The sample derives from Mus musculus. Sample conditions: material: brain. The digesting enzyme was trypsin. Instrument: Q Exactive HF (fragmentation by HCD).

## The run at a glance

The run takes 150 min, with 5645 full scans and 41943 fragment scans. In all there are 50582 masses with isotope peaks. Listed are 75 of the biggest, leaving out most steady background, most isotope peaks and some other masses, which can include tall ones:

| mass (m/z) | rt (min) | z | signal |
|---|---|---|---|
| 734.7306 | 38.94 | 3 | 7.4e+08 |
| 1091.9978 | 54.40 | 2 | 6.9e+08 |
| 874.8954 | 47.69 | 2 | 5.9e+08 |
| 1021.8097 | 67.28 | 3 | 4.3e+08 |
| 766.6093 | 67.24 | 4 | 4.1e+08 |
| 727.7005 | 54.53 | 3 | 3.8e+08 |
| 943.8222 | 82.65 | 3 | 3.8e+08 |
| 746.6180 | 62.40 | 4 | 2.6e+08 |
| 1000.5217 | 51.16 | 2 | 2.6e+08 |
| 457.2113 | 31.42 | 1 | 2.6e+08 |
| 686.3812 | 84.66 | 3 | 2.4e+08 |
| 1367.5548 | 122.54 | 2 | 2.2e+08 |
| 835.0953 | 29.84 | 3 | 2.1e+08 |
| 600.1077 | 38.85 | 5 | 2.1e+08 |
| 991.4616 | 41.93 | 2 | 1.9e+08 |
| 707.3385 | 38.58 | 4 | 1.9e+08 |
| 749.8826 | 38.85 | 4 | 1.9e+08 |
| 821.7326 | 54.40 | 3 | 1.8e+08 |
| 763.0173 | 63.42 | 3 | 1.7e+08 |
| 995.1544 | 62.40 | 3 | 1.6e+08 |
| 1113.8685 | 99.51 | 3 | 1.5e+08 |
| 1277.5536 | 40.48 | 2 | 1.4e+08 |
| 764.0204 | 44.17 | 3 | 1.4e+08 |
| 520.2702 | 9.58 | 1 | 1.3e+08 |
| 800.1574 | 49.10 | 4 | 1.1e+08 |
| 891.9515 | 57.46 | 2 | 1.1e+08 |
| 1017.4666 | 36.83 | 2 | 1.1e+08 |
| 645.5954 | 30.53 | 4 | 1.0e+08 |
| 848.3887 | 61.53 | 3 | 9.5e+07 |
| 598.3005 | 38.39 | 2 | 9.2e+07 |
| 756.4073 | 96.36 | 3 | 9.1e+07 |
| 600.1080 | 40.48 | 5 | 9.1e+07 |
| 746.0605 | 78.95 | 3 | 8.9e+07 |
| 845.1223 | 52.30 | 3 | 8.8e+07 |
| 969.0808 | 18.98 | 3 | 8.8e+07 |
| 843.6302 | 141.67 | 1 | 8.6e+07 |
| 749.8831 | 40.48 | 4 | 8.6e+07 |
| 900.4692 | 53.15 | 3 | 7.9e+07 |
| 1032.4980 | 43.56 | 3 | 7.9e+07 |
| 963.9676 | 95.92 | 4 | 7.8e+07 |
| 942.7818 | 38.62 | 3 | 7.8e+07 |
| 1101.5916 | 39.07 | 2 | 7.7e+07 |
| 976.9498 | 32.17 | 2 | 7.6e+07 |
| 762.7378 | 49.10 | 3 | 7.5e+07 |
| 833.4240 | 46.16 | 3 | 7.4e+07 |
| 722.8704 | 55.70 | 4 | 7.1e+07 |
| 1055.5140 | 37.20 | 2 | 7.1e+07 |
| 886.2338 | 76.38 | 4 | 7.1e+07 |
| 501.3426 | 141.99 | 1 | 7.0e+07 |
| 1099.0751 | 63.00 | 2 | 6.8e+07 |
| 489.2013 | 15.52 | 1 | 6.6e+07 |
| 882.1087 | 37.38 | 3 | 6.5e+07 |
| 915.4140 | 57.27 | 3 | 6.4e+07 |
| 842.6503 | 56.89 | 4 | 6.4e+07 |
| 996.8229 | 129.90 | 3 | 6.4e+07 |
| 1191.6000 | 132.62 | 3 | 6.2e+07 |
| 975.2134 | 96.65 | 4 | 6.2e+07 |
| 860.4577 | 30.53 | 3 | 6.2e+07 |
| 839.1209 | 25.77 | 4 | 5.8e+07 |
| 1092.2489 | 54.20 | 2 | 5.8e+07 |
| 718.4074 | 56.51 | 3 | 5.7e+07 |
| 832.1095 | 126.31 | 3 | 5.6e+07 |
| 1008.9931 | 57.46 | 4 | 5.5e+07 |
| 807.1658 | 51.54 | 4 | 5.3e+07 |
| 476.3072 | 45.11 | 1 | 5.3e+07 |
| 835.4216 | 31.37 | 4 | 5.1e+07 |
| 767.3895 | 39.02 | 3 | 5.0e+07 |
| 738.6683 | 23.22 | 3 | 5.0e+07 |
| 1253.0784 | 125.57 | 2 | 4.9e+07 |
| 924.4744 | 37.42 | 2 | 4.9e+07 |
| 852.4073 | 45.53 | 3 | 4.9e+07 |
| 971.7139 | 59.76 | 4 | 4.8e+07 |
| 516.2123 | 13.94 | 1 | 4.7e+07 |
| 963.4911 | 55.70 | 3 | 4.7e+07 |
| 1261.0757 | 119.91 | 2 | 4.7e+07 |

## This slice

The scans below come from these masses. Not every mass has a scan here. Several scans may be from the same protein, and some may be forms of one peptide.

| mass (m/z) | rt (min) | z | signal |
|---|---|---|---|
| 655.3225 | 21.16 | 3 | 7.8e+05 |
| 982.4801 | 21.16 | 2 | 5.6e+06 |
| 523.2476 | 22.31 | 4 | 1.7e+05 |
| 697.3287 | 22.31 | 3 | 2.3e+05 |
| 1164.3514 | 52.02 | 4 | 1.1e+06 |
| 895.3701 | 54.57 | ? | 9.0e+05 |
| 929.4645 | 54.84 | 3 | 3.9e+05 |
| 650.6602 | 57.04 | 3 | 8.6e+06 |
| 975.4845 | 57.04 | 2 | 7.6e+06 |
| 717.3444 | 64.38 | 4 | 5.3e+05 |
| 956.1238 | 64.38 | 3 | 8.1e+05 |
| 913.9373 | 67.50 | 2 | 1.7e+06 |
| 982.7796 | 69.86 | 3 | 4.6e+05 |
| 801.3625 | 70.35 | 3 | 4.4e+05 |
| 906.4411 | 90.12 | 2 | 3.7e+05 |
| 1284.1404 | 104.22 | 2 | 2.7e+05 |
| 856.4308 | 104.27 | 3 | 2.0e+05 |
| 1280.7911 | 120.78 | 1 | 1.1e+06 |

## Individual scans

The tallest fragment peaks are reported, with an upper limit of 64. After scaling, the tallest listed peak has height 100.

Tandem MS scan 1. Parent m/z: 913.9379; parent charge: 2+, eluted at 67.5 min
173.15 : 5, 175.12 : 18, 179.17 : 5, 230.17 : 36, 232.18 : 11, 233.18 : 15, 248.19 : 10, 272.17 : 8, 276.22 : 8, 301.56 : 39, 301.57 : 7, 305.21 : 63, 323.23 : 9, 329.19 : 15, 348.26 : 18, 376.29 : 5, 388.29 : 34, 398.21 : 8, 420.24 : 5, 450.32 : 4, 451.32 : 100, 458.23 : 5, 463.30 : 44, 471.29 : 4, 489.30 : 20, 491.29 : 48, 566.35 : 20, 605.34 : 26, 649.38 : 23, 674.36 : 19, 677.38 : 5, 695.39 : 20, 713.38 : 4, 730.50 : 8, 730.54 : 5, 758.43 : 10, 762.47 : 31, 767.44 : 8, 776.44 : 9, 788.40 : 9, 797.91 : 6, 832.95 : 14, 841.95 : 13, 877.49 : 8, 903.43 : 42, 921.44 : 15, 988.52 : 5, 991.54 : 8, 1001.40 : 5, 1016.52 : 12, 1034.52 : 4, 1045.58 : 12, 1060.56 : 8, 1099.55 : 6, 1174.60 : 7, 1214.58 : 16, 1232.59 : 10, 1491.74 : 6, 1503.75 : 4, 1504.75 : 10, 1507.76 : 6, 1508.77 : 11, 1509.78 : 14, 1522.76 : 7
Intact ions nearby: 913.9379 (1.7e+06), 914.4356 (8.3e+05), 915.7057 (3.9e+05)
Call: (tmtpro)-WNS(ph)NDLM(ox)DK(tmtpro) (confidence 99%)
Source protein: Membrane-associated phosphatidylinositol transfer protein 2 (Pitpnm2, Q6ZPQ6)
Annotation: 451.32 y1, 305.21 tag ion, 491.29 b1, 463.30 a1, 903.43 b5-H3PO4, 762.47 y4-CH4SO, 605.34 b2, 649.38 y3-CH4SO, 566.35 y2, 674.36 b3-H3PO4, 1016.52 b6-H3PO4, 788.40 b4-H3PO4, 991.54 y6-CH4SO, 877.49 y5-CH4SO, 1001.40 b5, 713.38 y3

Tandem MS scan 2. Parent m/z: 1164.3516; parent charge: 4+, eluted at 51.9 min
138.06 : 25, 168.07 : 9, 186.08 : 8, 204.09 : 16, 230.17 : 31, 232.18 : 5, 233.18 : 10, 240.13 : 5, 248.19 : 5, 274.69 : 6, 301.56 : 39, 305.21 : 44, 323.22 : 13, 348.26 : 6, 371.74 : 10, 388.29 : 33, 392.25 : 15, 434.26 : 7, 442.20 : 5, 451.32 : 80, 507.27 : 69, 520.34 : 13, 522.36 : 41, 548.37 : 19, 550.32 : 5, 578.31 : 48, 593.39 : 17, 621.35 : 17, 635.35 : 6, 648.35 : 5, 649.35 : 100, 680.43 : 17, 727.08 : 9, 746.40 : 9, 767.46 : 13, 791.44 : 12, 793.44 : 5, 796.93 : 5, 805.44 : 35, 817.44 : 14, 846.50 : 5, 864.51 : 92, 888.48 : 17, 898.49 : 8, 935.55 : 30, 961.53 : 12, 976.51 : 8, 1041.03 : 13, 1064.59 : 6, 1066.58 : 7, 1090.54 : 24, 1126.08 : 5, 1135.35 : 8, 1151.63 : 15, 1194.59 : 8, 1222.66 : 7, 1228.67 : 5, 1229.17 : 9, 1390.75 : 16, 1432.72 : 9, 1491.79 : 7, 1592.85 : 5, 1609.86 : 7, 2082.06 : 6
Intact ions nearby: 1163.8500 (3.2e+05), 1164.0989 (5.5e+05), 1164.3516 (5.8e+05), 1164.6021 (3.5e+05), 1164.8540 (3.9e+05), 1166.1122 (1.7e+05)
Call: (tmtpro)-SDAAPAASDSK(tmtpro)PSSAEPAPS(ph)SK(tmtpro)ETPAASEAPSSAAK(tmtpro) selected as M+2 (confidence 40%); or (tmtpro)-SDAAPAASDSK(tmtpro)PSSAEPAPSS(ph)K(tmtpro)ETPAASEAPSSAAK(tmtpro) selected as M+2 (confidence 35%); or (tmtpro)-SDAAPAASDSK(tmtpro)PSSAEPAPSSK(tmtpro)ET(ph)PAASEAPSSAAK(tmtpro) selected as M+2 (confidence 25%)
Source protein: Brain acid soluble protein 1 (Basp1, Q91XV3)
Annotation for the leading candidate: 649.35 b4, 864.51 y6, 451.32 y1, 507.27 b2, 578.31 b3, 305.21 tag ion, 522.36 y2, 805.44 b11^2, 935.55 y7, 1090.54 b9, 621.35 a4, 888.48 b7, 593.39 y3, 680.43 y4, 1390.75 y12, 1151.63 y9, 392.25 b1, 817.44 b6, 767.46 y5, 520.34 internal SK(tmtpro), 1041.03 b16^2, 746.40 b5, 976.51 b15^2, 1222.66 y10, 1491.79 y13, 1609.86 b11, 1064.59 y8, 846.50 y6-H2O, 550.32 a3, 240.13 internal AAP, 442.20 internal PAASD, 1592.85 b11-NH3

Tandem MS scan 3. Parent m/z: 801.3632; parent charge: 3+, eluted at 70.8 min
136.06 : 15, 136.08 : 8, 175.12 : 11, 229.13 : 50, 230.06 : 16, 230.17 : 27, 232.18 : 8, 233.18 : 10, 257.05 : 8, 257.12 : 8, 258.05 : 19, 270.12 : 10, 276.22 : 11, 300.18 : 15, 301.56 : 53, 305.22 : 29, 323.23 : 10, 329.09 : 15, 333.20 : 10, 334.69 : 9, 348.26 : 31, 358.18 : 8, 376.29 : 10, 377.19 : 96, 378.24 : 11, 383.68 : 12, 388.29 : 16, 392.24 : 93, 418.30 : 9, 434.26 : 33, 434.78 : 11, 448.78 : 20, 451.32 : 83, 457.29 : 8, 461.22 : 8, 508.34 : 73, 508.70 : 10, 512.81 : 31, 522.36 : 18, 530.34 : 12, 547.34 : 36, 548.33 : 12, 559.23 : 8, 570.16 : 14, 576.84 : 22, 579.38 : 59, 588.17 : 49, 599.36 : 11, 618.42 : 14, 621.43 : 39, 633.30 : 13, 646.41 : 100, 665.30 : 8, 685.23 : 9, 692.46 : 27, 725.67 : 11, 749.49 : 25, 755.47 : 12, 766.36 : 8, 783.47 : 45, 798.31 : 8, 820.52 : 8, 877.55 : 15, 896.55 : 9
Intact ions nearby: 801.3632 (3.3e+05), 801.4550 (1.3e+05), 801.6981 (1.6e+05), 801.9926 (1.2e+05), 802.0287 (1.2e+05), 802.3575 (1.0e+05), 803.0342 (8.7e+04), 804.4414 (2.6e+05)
Call: (tmtpro)-RS(ph)SS(ph)S(ph)TM(ox)LDGAGALGK(tmtpro) (confidence 15%); or (tmtpro)-RS(ph)SSS(ph)T(ph)M(ox)LDGAGALGK(tmtpro) (confidence 15%); or (tmtpro)-RS(ph)SS(ph)ST(ph)M(ox)LDGAGALGK(tmtpro) (confidence 10%); or (tmtpro)-RSS(ph)S(ph)S(ph)TM(ox)LDGAGALGK(tmtpro) (confidence 10%)
Source protein: Membrane-associated phosphatidylinositol transfer protein 2 (Pitpnm2, Q6ZPQ6), if the peptide is right
Annotation for the leading candidate: 451.32 y1, 508.34 y2, 621.43 y3, 305.22 tag ion, 692.46 y4, 749.49 y5, 877.55 y7, 530.34 b2-H3PO4, 358.18 b3^2, 820.52 y6

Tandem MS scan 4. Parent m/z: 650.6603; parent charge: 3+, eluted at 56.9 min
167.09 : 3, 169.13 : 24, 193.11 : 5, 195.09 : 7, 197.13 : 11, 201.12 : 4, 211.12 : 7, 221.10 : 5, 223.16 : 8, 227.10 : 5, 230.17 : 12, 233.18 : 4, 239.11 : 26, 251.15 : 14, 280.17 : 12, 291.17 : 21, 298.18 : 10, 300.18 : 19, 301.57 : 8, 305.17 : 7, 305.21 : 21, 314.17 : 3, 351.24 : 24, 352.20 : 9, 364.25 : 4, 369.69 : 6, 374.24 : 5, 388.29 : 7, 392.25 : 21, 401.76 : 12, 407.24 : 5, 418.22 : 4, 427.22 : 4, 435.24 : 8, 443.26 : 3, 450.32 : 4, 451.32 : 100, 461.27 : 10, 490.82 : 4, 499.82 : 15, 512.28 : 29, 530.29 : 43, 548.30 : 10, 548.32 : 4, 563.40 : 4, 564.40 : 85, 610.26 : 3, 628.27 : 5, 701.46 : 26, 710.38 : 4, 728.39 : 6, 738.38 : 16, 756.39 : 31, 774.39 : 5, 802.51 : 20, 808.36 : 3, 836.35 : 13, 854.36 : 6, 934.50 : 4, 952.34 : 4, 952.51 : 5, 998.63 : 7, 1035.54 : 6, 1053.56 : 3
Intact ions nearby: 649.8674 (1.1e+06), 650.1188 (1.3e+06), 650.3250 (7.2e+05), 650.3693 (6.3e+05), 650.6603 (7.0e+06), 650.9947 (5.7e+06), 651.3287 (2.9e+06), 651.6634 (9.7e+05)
Call: (tmtpro)-SS(ph)S(ph)PEPVTHLK(tmtpro) (confidence 95%)
Source protein: Rho GTPase-activating protein 1 (Arhgap1, Q5FWK3)
Annotation: 451.32 y1, 564.40 y2, 701.46 y3, 239.11 internal TH, 351.24 y3^2, 169.13 internal PV-CO, 392.25 b1, 305.21 tag ion, 802.51 y4, 499.82 y6^2, 251.15 internal HL, 401.76 y4^2, 280.17 internal PVT-H2O, 197.13 internal PV, 461.27 b2-H3PO4, 298.18 internal PVT, 352.20 internal THL, 435.24 internal PVTH, 223.16 internal HL-CO, 211.12 internal TH-CO, 998.63 y6, 854.36 b5-H3PO4, 221.10 internal TH-H2O, 227.10 internal PE, 628.27 b3-H3PO4, 548.32 internal PVTHL, 364.25 a1, 427.22 internal EPVT, 952.34 b5, 490.82 y6-H2O^2, 201.12 internal VT

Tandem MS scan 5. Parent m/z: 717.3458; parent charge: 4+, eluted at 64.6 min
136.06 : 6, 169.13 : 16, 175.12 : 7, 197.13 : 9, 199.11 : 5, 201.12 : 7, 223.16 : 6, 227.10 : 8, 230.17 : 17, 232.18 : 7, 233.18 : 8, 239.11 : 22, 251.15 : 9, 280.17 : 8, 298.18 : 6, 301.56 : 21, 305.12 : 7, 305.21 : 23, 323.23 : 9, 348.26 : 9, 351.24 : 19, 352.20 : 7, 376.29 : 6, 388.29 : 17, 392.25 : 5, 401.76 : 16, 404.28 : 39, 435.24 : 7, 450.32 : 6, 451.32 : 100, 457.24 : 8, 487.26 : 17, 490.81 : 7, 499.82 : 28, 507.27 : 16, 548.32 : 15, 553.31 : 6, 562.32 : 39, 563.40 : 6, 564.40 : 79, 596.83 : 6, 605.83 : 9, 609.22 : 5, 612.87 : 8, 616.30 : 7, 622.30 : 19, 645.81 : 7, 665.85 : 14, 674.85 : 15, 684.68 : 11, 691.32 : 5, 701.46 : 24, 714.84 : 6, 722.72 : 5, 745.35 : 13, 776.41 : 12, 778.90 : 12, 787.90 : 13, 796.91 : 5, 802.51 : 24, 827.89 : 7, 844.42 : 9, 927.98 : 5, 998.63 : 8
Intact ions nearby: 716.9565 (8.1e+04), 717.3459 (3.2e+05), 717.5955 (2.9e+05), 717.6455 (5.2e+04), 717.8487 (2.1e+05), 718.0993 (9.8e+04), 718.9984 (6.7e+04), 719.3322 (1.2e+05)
Call: (tmtpro)-SDDS(ph)K(tmtpro)SS(ph)S(ph)PEPVTHLK(tmtpro) (confidence 40%); or (tmtpro)-SDDS(ph)K(tmtpro)S(ph)SS(ph)PEPVTHLK(tmtpro) (confidence 40%); or (tmtpro)-SDDSK(tmtpro)S(ph)S(ph)S(ph)PEPVTHLK(tmtpro) (confidence 5%); or (tmtpro)-SDDS(ph)K(tmtpro)S(ph)S(ph)SPEPVTHLK(tmtpro) (confidence 5%)
Source protein: Rho GTPase-activating protein 1 (Arhgap1, Q5FWK3)
Annotation for the leading candidate: 451.32 y1, 564.40 y2, 562.32 b5-H3PO4^2, 499.82 y6^2, 701.46 y3, 802.51 y4, 305.21 tag ion, 239.11 internal TH, 622.30 b3, 351.24 y3^2, 169.13 internal PV-CO, 507.27 b2, 401.76 y4^2, 548.32 internal PVTHL, 251.15 internal HL, 605.83 b6-H3PO4^2, 197.13 internal PV, 280.17 internal PVT-H2O, 612.87 y8^2, 998.63 y6, 227.10 internal PE, 352.20 internal THL, 435.24 internal PVTH, 490.81 y6-H2O^2, 201.12 internal VT, 645.81 b6-H2O^2, 223.16 internal HL-CO, 298.18 internal PVT, 392.25 b1, 691.32 b4-H3PO4, 199.11 internal PE-CO

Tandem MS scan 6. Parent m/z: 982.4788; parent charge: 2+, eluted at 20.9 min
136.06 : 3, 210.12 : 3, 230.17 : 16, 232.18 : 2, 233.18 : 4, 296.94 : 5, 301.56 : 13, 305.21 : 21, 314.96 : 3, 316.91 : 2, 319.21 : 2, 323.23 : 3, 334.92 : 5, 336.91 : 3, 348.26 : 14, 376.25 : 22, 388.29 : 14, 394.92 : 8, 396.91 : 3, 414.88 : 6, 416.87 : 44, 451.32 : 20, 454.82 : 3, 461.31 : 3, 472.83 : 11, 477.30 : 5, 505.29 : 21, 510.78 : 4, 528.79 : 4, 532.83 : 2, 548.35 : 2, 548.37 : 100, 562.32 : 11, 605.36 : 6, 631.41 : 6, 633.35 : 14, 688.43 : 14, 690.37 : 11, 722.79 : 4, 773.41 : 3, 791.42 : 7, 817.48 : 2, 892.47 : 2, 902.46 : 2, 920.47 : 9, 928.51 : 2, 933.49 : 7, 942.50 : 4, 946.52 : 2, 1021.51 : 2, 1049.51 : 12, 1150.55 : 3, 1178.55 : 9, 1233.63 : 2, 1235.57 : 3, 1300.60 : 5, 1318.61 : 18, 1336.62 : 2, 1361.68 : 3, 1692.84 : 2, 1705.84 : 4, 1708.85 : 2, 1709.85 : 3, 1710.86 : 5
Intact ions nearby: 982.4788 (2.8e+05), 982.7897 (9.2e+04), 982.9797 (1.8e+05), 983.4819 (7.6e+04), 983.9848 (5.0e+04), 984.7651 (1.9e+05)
Call: (tmtpro)-AEGAGTEEEGT(ph)PK(tmtpro) (confidence 99%)
Source protein: Brain acid soluble protein 1 (Basp1, Q91XV3)
Annotation: 548.37 y2, 376.25 b1, 505.29 b2, 305.21 tag ion, 451.32 y1, 1318.61 b11-H3PO4, 348.26 a1, 688.43 y4-H3PO4, 633.35 b4, 1049.51 b8, 562.32 b3, 690.37 b5, 1178.55 b9, 920.47 b7, 933.49 parent-H3PO4^2, 791.42 b6, 605.36 a4, 631.41 y3-H3PO4, 477.30 a2, 1361.68 y11-H3PO4, 1150.55 a9, 773.41 b6-H2O, 1235.57 b10, 1233.63 y9-H3PO4, 946.52 y6-H3PO4, 817.48 y5-H3PO4, 1021.51 a8, 892.47 a7, 902.46 b7-H2O

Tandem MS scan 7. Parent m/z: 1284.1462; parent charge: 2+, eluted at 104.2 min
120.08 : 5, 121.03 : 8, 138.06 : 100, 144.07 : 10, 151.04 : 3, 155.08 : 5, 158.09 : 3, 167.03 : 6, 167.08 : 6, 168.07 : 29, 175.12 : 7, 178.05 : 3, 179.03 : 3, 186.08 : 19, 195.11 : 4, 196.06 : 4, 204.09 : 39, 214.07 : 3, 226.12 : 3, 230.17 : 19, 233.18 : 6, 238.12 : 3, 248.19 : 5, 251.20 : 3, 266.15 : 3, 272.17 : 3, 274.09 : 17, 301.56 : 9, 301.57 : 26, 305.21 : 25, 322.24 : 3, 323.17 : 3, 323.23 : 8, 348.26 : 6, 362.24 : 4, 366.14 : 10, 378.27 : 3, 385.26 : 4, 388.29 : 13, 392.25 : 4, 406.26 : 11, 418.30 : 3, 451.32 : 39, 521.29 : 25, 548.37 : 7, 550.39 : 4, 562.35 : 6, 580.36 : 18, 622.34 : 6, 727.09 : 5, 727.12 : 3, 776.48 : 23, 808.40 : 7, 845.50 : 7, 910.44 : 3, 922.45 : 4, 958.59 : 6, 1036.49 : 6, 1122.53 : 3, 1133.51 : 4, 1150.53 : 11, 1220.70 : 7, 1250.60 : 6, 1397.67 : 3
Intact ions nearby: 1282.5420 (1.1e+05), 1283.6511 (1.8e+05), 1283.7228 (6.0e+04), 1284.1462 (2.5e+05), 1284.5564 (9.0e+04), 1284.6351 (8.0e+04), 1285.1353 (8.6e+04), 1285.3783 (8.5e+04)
Call: (tmtpro)-TDTGENNNVFNLS(ph)PVEK(tmtpro) selected as M+1 (confidence 90%); or (tmtpro)-TDTGENNNVFN(deam)LS(ph)PVEK(tmtpro) (confidence 5%)
Source protein: Membrane-associated phosphatidylinositol transfer protein 2 (Pitpnm2, Q6ZPQ6)
Annotation for the leading candidate: 451.32 y1, 521.29 b2, 305.21 tag ion, 776.48 y4, 580.36 y2, 406.26 b1, 1150.53 b8, 845.50 y5-H3PO4, 808.40 b5, 958.59 y6-H3PO4, 622.34 b3, 1036.49 b7, 562.35 y2-H2O, 120.08 imm. F, 922.45 b6, 1133.51 b8-NH3, 378.27 a1, 1122.53 a8

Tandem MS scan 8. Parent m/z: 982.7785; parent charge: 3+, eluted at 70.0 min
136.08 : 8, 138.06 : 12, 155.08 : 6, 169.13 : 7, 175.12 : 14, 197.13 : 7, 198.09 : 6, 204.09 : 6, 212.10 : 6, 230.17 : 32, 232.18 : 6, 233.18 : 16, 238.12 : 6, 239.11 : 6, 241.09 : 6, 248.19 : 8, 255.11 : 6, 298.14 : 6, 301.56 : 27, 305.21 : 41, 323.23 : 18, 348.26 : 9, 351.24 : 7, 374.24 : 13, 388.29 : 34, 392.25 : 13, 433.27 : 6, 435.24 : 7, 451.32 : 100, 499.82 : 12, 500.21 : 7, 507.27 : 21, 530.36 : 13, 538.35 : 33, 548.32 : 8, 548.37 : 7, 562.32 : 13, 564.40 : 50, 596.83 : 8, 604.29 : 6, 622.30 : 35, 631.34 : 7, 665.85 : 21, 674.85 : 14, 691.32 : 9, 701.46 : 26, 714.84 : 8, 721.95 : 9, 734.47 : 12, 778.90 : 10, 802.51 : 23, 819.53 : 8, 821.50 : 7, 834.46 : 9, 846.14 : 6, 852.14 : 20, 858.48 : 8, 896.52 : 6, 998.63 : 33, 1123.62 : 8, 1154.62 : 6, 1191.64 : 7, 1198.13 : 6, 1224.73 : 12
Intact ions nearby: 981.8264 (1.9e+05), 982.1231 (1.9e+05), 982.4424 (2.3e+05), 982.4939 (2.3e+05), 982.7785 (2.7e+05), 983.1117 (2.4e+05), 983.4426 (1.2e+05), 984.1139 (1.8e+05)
Compared with scan 4, the neutral mass is about 996.35 Da heavier. Shared peaks include scan 4's b1, y1, y2, y3, y3^2, y4, y6 and y6^2.
Call: (tmtpro)-SDDS(ph)K(tmtpro)S(ph)S(ph)S(ph)PEPVTHLK(tmtpro) (confidence 98%)
Source protein: Rho GTPase-activating protein 1 (Arhgap1, Q5FWK3)
Annotation: 451.32 y1, 564.40 y2, 305.21 tag ion, 622.30 b3, 998.63 y6, 701.46 y3, 802.51 y4, 507.27 b2, 392.25 b1, 562.32 b5-H3PO4^2, 499.82 y6^2, 1224.73 y8, 691.32 b4-H3PO4, 548.32 internal PVTHL, 1123.62 b5-H3PO4, 351.24 y3^2, 435.24 internal PVTH, 604.29 b3-H2O

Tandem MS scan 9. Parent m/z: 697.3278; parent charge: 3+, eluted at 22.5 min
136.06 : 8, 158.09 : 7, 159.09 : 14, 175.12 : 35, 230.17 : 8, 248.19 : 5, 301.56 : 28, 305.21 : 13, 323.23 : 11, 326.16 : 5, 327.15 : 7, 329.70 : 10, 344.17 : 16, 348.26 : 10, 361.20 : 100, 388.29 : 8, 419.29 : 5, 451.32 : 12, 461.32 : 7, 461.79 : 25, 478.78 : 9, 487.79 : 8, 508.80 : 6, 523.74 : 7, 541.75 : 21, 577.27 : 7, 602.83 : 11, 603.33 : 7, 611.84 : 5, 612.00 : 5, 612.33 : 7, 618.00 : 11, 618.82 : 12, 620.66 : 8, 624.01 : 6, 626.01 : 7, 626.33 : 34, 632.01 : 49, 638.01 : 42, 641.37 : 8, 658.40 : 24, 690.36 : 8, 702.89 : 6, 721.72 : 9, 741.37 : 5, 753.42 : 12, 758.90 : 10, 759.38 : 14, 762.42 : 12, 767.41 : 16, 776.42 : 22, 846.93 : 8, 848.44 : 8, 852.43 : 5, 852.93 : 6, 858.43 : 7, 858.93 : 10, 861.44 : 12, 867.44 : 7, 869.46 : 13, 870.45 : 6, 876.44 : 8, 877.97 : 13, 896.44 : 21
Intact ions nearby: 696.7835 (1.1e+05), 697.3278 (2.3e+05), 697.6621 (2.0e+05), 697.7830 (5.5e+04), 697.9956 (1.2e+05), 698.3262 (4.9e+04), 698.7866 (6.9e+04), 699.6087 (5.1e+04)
Call: (tmtpro)-RGAS(ph)PSRHS(ph)ISEWR (confidence 90%); or (tmtpro)-RGAS(ph)PSRHSIS(ph)EWR (confidence 5%)
Source protein: Membrane-associated phosphatidylinositol transfer protein 2 (Pitpnm2, Q6ZPQ6)
Annotation for the leading candidate: 361.20 y2, 175.12 y1, 658.40 b4-H3PO4, 896.44 y7-H3PO4, 344.17 y2-NH3, 159.09 imm. W, 759.38 y6-H3PO4, 305.21 tag ion, 618.82 y10-H3PO4^2, 329.70 b4-H3PO4^2, 690.36 y5, 158.09 y1-NH3, 577.27 y4, 461.32 b1

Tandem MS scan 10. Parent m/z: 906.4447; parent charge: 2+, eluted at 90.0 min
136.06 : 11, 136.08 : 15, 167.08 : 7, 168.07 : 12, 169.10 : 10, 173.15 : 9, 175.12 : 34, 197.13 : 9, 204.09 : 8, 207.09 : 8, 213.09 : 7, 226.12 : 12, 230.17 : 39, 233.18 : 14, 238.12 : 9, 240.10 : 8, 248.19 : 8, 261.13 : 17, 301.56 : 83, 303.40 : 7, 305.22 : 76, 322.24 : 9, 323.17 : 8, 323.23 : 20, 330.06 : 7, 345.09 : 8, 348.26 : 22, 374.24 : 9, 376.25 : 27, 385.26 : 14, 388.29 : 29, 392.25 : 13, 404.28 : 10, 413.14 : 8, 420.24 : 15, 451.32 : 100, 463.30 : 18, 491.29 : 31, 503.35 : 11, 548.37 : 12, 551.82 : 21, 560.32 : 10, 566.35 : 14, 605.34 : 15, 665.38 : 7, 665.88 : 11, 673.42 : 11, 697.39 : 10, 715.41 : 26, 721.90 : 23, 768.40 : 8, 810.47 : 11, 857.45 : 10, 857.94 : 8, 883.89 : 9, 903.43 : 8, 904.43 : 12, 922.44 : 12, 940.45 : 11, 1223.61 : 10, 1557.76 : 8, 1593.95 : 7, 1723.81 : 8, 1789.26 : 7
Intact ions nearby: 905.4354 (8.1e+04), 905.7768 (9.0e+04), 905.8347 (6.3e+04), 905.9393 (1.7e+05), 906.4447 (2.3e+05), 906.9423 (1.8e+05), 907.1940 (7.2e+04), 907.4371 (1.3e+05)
Call: (tmtpro)-WNS(ph)NDLMDK(tmtpro) selected as M+1 (confidence 99%)
Source protein: Membrane-associated phosphatidylinositol transfer protein 2 (Pitpnm2, Q6ZPQ6)
Annotation: 451.32 y1, 305.22 tag ion, 491.29 b1, 463.30 a1, 605.34 b2, 566.35 y2, 904.43 b5-H3PO4 13C, 810.47 y4, 697.39 y3, 903.43 b5-H3PO4

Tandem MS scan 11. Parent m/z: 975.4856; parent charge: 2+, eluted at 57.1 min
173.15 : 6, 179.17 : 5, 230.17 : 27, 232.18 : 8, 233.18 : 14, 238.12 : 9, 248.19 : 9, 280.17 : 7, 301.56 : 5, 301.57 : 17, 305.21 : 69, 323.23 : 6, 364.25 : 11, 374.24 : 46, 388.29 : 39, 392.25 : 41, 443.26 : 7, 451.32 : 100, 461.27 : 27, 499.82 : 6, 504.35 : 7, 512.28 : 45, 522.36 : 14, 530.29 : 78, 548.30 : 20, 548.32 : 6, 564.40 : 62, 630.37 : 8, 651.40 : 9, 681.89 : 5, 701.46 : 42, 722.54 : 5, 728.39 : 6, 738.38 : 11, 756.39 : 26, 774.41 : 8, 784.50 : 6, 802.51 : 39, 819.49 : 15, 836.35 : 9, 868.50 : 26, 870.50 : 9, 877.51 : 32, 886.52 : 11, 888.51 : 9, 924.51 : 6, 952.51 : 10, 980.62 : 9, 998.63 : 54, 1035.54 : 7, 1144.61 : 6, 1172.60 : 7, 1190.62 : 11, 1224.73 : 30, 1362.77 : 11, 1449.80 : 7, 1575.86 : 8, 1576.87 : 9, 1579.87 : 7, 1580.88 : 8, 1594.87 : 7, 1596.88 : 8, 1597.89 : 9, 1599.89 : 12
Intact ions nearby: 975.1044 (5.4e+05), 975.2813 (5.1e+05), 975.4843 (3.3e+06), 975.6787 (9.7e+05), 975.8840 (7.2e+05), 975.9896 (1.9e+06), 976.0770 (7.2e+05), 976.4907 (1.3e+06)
The same neutral mass as scan 4, at another charge and at about the same time. Shared peaks include that scan's b1, y1, y2, y3, y4, y6 and y6^2.
Call: (tmtpro)-SS(ph)S(ph)PEPVTHLK(tmtpro) (confidence 90%); or (tmtpro)-S(ph)SS(ph)PEPVTHLK(tmtpro) (confidence 10%)
Source protein: Rho GTPase-activating protein 1 (Arhgap1, Q5FWK3)
Annotation for the leading candidate: 451.32 y1, 305.21 tag ion, 564.40 y2, 998.63 y6, 701.46 y3, 392.25 b1, 802.51 y4, 1224.73 y8, 461.27 b2-H3PO4, 364.25 a1, 980.62 y6-H2O, 499.82 y6^2, 548.32 internal PVTHL, 784.50 y4-H2O

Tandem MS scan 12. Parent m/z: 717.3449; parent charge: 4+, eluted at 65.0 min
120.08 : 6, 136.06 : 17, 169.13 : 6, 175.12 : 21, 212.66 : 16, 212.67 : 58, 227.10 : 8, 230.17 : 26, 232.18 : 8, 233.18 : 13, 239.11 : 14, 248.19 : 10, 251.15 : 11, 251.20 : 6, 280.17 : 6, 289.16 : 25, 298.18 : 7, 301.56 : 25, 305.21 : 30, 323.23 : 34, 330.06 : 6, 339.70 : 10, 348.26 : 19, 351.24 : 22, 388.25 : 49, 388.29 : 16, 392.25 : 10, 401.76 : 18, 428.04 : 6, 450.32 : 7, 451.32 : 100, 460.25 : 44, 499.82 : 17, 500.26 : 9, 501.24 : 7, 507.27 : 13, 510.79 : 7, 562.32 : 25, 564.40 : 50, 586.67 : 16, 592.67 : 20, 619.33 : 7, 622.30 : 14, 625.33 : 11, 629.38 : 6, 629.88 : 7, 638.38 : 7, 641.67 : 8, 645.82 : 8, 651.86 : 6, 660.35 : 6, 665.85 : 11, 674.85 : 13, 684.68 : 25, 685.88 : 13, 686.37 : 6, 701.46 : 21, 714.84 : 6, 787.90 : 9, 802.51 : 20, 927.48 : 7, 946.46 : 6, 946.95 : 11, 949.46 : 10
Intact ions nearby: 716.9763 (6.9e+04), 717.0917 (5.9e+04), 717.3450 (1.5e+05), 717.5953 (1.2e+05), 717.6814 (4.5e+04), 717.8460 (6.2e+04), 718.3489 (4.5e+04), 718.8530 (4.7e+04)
Relative to scan 8, this peptide measures about 79.96 Da lighter. Recurring here: that scan's b2, b3, y1, y2, y3, y3^2, y4 and y6^2.
Call: (tmtpro)-SDDS(ph)K(tmtpro)S(ph)SS(ph)PEPVTHLK(tmtpro) (confidence 65%); or (tmtpro)-SDDS(ph)K(tmtpro)SS(ph)S(ph)PEPVTHLK(tmtpro) (confidence 15%); or (tmtpro)-SDDS(ph)K(tmtpro)S(ph)S(ph)SPEPVTHLK(tmtpro) (confidence 15%)
Source protein: Rho GTPase-activating protein 1 (Arhgap1, Q5FWK3)
Annotation for the leading candidate: 451.32 y1, 564.40 y2, 305.21 tag ion, 562.32 b5-H3PO4^2, 351.24 y3^2, 701.46 y3, 802.51 y4, 401.76 y4^2, 499.82 y6^2, 622.30 b3, 507.27 b2, 392.25 b1, 645.82 b6-H3PO4^2, 298.18 internal PVT, 280.17 internal PVT-H2O

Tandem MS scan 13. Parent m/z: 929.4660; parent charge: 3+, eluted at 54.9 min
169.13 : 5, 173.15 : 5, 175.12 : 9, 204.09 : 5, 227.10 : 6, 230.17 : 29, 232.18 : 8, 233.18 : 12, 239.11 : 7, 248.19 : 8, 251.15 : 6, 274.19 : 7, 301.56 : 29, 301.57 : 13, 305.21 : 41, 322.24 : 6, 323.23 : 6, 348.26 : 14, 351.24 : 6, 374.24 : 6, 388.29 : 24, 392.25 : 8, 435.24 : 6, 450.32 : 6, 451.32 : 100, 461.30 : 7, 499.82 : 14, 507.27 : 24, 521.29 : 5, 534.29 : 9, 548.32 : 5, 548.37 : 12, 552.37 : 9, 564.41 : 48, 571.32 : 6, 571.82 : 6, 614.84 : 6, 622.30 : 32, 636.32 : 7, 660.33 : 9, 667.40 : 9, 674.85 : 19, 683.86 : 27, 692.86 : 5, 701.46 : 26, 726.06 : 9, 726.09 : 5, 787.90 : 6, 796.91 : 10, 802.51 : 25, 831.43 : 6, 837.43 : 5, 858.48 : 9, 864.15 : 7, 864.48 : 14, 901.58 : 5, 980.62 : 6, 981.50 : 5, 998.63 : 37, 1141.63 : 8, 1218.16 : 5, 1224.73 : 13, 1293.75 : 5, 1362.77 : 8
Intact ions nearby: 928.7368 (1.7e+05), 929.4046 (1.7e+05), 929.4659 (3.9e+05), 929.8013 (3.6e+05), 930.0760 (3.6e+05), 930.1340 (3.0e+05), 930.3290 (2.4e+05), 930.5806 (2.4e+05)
Relative to scan 8, the neutral mass is about 159.94 Da lighter. The peaks in common include that scan's y1, y2, y3, y3^2, y4, y6, y6^2 and y8.
Call: (tmtpro)-SDDSK(tmtpro)SS(ph)S(ph)PEPVTHLK(tmtpro) (confidence 90%); or (tmtpro)-SDDSK(tmtpro)S(ph)SS(ph)PEPVTHLK(tmtpro) (confidence 5%)
Source protein: Rho GTPase-activating protein 1 (Arhgap1, Q5FWK3)
Annotation for the leading candidate: 451.32 y1, 564.41 y2, 305.21 tag ion, 998.63 y6, 622.30 b3, 701.46 y3, 802.51 y4, 507.27 b2, 499.82 y6^2, 1224.73 y8, 1141.63 b5, 392.25 b1, 239.11 internal TH, 980.62 y6-H2O, 614.84 b6^2, 251.15 internal HL, 571.82 b5^2 13C, 351.24 y3^2, 227.10 internal PE, 571.32 b5^2, 435.24 internal PVTH, 901.58 y5, 1293.75 y9-H3PO4, 548.32 internal PVTHL

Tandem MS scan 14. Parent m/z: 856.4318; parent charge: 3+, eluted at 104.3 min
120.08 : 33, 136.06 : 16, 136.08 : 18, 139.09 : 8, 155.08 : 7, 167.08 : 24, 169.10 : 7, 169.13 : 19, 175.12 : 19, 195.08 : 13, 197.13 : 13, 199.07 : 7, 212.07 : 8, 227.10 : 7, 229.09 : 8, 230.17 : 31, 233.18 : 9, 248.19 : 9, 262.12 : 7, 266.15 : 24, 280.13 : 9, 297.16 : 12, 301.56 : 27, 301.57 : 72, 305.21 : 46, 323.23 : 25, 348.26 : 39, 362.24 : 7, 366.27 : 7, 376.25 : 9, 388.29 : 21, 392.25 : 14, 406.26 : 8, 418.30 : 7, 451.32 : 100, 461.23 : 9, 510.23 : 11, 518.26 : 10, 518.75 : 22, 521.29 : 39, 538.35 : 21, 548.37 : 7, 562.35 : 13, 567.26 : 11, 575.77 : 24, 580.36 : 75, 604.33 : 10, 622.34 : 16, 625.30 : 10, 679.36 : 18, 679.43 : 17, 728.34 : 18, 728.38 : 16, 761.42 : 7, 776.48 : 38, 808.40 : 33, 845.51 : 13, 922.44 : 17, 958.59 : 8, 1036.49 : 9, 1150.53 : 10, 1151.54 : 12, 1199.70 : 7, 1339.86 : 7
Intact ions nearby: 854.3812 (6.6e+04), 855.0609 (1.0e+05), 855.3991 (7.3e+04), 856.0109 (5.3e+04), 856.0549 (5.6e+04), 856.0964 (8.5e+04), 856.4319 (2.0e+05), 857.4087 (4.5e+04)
Call: (tmtpro)-TDTGENNNVFNLS(ph)PVEK(tmtpro) selected as M+1 (confidence 98%)
Source protein: Membrane-associated phosphatidylinositol transfer protein 2 (Pitpnm2, Q6ZPQ6)
Annotation: 451.32 y1, 580.36 y2, 305.21 tag ion, 521.29 b2, 776.48 y4, 120.08 imm. F, 808.40 b5, 679.36 b4, 679.43 y3, 922.44 b6, 622.34 b3, 845.51 y5-H3PO4, 562.35 y2-H2O, 1151.54 b8 13C, 604.33 b3-H2O, 1150.53 b8, 1036.49 b7, 958.59 y6-H3PO4, 406.26 b1

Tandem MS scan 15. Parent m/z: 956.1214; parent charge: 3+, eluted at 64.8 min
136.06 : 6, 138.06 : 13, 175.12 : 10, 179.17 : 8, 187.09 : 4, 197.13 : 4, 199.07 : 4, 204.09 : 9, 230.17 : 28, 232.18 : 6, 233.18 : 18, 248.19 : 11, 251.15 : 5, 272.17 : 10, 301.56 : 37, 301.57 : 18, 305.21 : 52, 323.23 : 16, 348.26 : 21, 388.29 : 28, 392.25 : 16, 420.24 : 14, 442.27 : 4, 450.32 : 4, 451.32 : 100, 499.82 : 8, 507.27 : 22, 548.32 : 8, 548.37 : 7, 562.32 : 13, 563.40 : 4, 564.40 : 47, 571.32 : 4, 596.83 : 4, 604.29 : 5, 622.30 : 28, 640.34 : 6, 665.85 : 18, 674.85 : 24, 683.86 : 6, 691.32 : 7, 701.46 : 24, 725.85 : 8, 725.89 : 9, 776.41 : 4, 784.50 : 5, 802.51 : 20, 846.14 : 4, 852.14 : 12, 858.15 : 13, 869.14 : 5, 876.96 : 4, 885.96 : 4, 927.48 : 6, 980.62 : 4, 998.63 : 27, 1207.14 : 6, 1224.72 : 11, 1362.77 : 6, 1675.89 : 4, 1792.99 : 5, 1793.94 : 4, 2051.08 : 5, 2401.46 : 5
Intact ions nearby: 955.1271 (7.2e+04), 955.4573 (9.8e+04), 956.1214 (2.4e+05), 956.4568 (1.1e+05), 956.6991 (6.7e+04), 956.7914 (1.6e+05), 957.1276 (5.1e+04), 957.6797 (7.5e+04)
Call: (tmtpro)-SDDS(ph)K(tmtpro)SS(ph)S(ph)PEPVTHLK(tmtpro) (confidence 40%); or (tmtpro)-SDDS(ph)K(tmtpro)S(ph)SS(ph)PEPVTHLK(tmtpro) (confidence 30%); or (tmtpro)-SDDSK(tmtpro)S(ph)S(ph)S(ph)PEPVTHLK(tmtpro) (confidence 15%); or (tmtpro)-SDDS(ph)K(tmtpro)S(ph)S(ph)SPEPVTHLK(tmtpro) (confidence 10%)
Source protein: Rho GTPase-activating protein 1 (Arhgap1, Q5FWK3)
Annotation for the leading candidate: 451.32 y1, 305.21 tag ion, 564.40 y2, 622.30 b3, 998.63 y6, 701.46 y3, 507.27 b2, 802.51 y4, 392.25 b1, 562.32 b5-H3PO4^2, 1224.72 y8, 548.32 internal PVTHL, 499.82 y6^2, 691.32 b4-H3PO4, 604.29 b3-H2O, 784.50 y4-H2O, 980.62 y6-H2O

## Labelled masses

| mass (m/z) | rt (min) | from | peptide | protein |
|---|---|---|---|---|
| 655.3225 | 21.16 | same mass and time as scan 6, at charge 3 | (tmtpro)-AEGAGTEEEGT(ph)PK(tmtpro) | Basp1 |
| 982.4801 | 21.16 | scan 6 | (tmtpro)-AEGAGTEEEGT(ph)PK(tmtpro) | Basp1 |
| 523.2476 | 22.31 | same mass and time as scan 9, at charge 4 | (tmtpro)-RGAS(ph)PSRHS(ph)ISEWR (site uncertain) | Pitpnm2 |
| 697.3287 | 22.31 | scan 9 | (tmtpro)-RGAS(ph)PSRHS(ph)ISEWR (site uncertain) | Pitpnm2 |
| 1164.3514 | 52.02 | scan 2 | (tmtpro)-SDAAPAASDSK(tmtpro)PSSAEPAPS(ph)SK(tmtpro)ETPAASEAPSSAAK(tmtpro) selected as M+2 (site uncertain) | Basp1 |
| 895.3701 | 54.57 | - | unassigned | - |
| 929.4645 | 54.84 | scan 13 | (tmtpro)-SDDSK(tmtpro)SS(ph)S(ph)PEPVTHLK(tmtpro) (site uncertain) | Arhgap1 |
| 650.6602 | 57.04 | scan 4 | (tmtpro)-SS(ph)S(ph)PEPVTHLK(tmtpro) | Arhgap1 |
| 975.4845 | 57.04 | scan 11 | (tmtpro)-SS(ph)S(ph)PEPVTHLK(tmtpro) (site uncertain) | Arhgap1 |
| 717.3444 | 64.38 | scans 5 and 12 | (tmtpro)-SDDS(ph)K(tmtpro)S(ph)SS(ph)PEPVTHLK(tmtpro) (site uncertain) | Arhgap1 |
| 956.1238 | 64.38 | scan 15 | (tmtpro)-SDDS(ph)K(tmtpro)SS(ph)S(ph)PEPVTHLK(tmtpro) (site uncertain) | Arhgap1 |
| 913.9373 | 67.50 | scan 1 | (tmtpro)-WNS(ph)NDLM(ox)DK(tmtpro) | Pitpnm2 |
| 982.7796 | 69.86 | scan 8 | (tmtpro)-SDDS(ph)K(tmtpro)S(ph)S(ph)S(ph)PEPVTHLK(tmtpro) | Arhgap1 |
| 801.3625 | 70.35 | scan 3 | (tmtpro)-RS(ph)SS(ph)S(ph)TM(ox)LDGAGALGK(tmtpro) (only a guess) | Pitpnm2, if the peptide is right |
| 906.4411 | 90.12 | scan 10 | (tmtpro)-WNS(ph)NDLMDK(tmtpro) selected as M+1 | Pitpnm2 |
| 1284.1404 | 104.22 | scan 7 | (tmtpro)-TDTGENNNVFNLS(ph)PVEK(tmtpro) selected as M+1 | Pitpnm2 |
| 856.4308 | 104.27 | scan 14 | (tmtpro)-TDTGENNNVFNLS(ph)PVEK(tmtpro) selected as M+1 | Pitpnm2 |
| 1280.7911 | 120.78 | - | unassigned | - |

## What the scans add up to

- Scans 1, 7, 9, 10 and 14: 3 peptides of Membrane-associated phosphatidylinositol transfer protein 2 (Pitpnm2, Q6ZPQ6). These scans cover residues 117-133, 313-326 and 363-371 of its 1335 residues. Scan 3 may belong here too.
- Scans 2 and 6: 2 peptides of Brain acid soluble protein 1 (Basp1, Q91XV3). These scans cover residues 26-38 and 160-195 of its 226 residues.
- Scans 4, 5, 8, 11, 12, 13 and 15: 2 peptides of Rho GTPase-activating protein 1 (Arhgap1, Q5FWK3). These scans cover residues 44-59 of its 439 residues.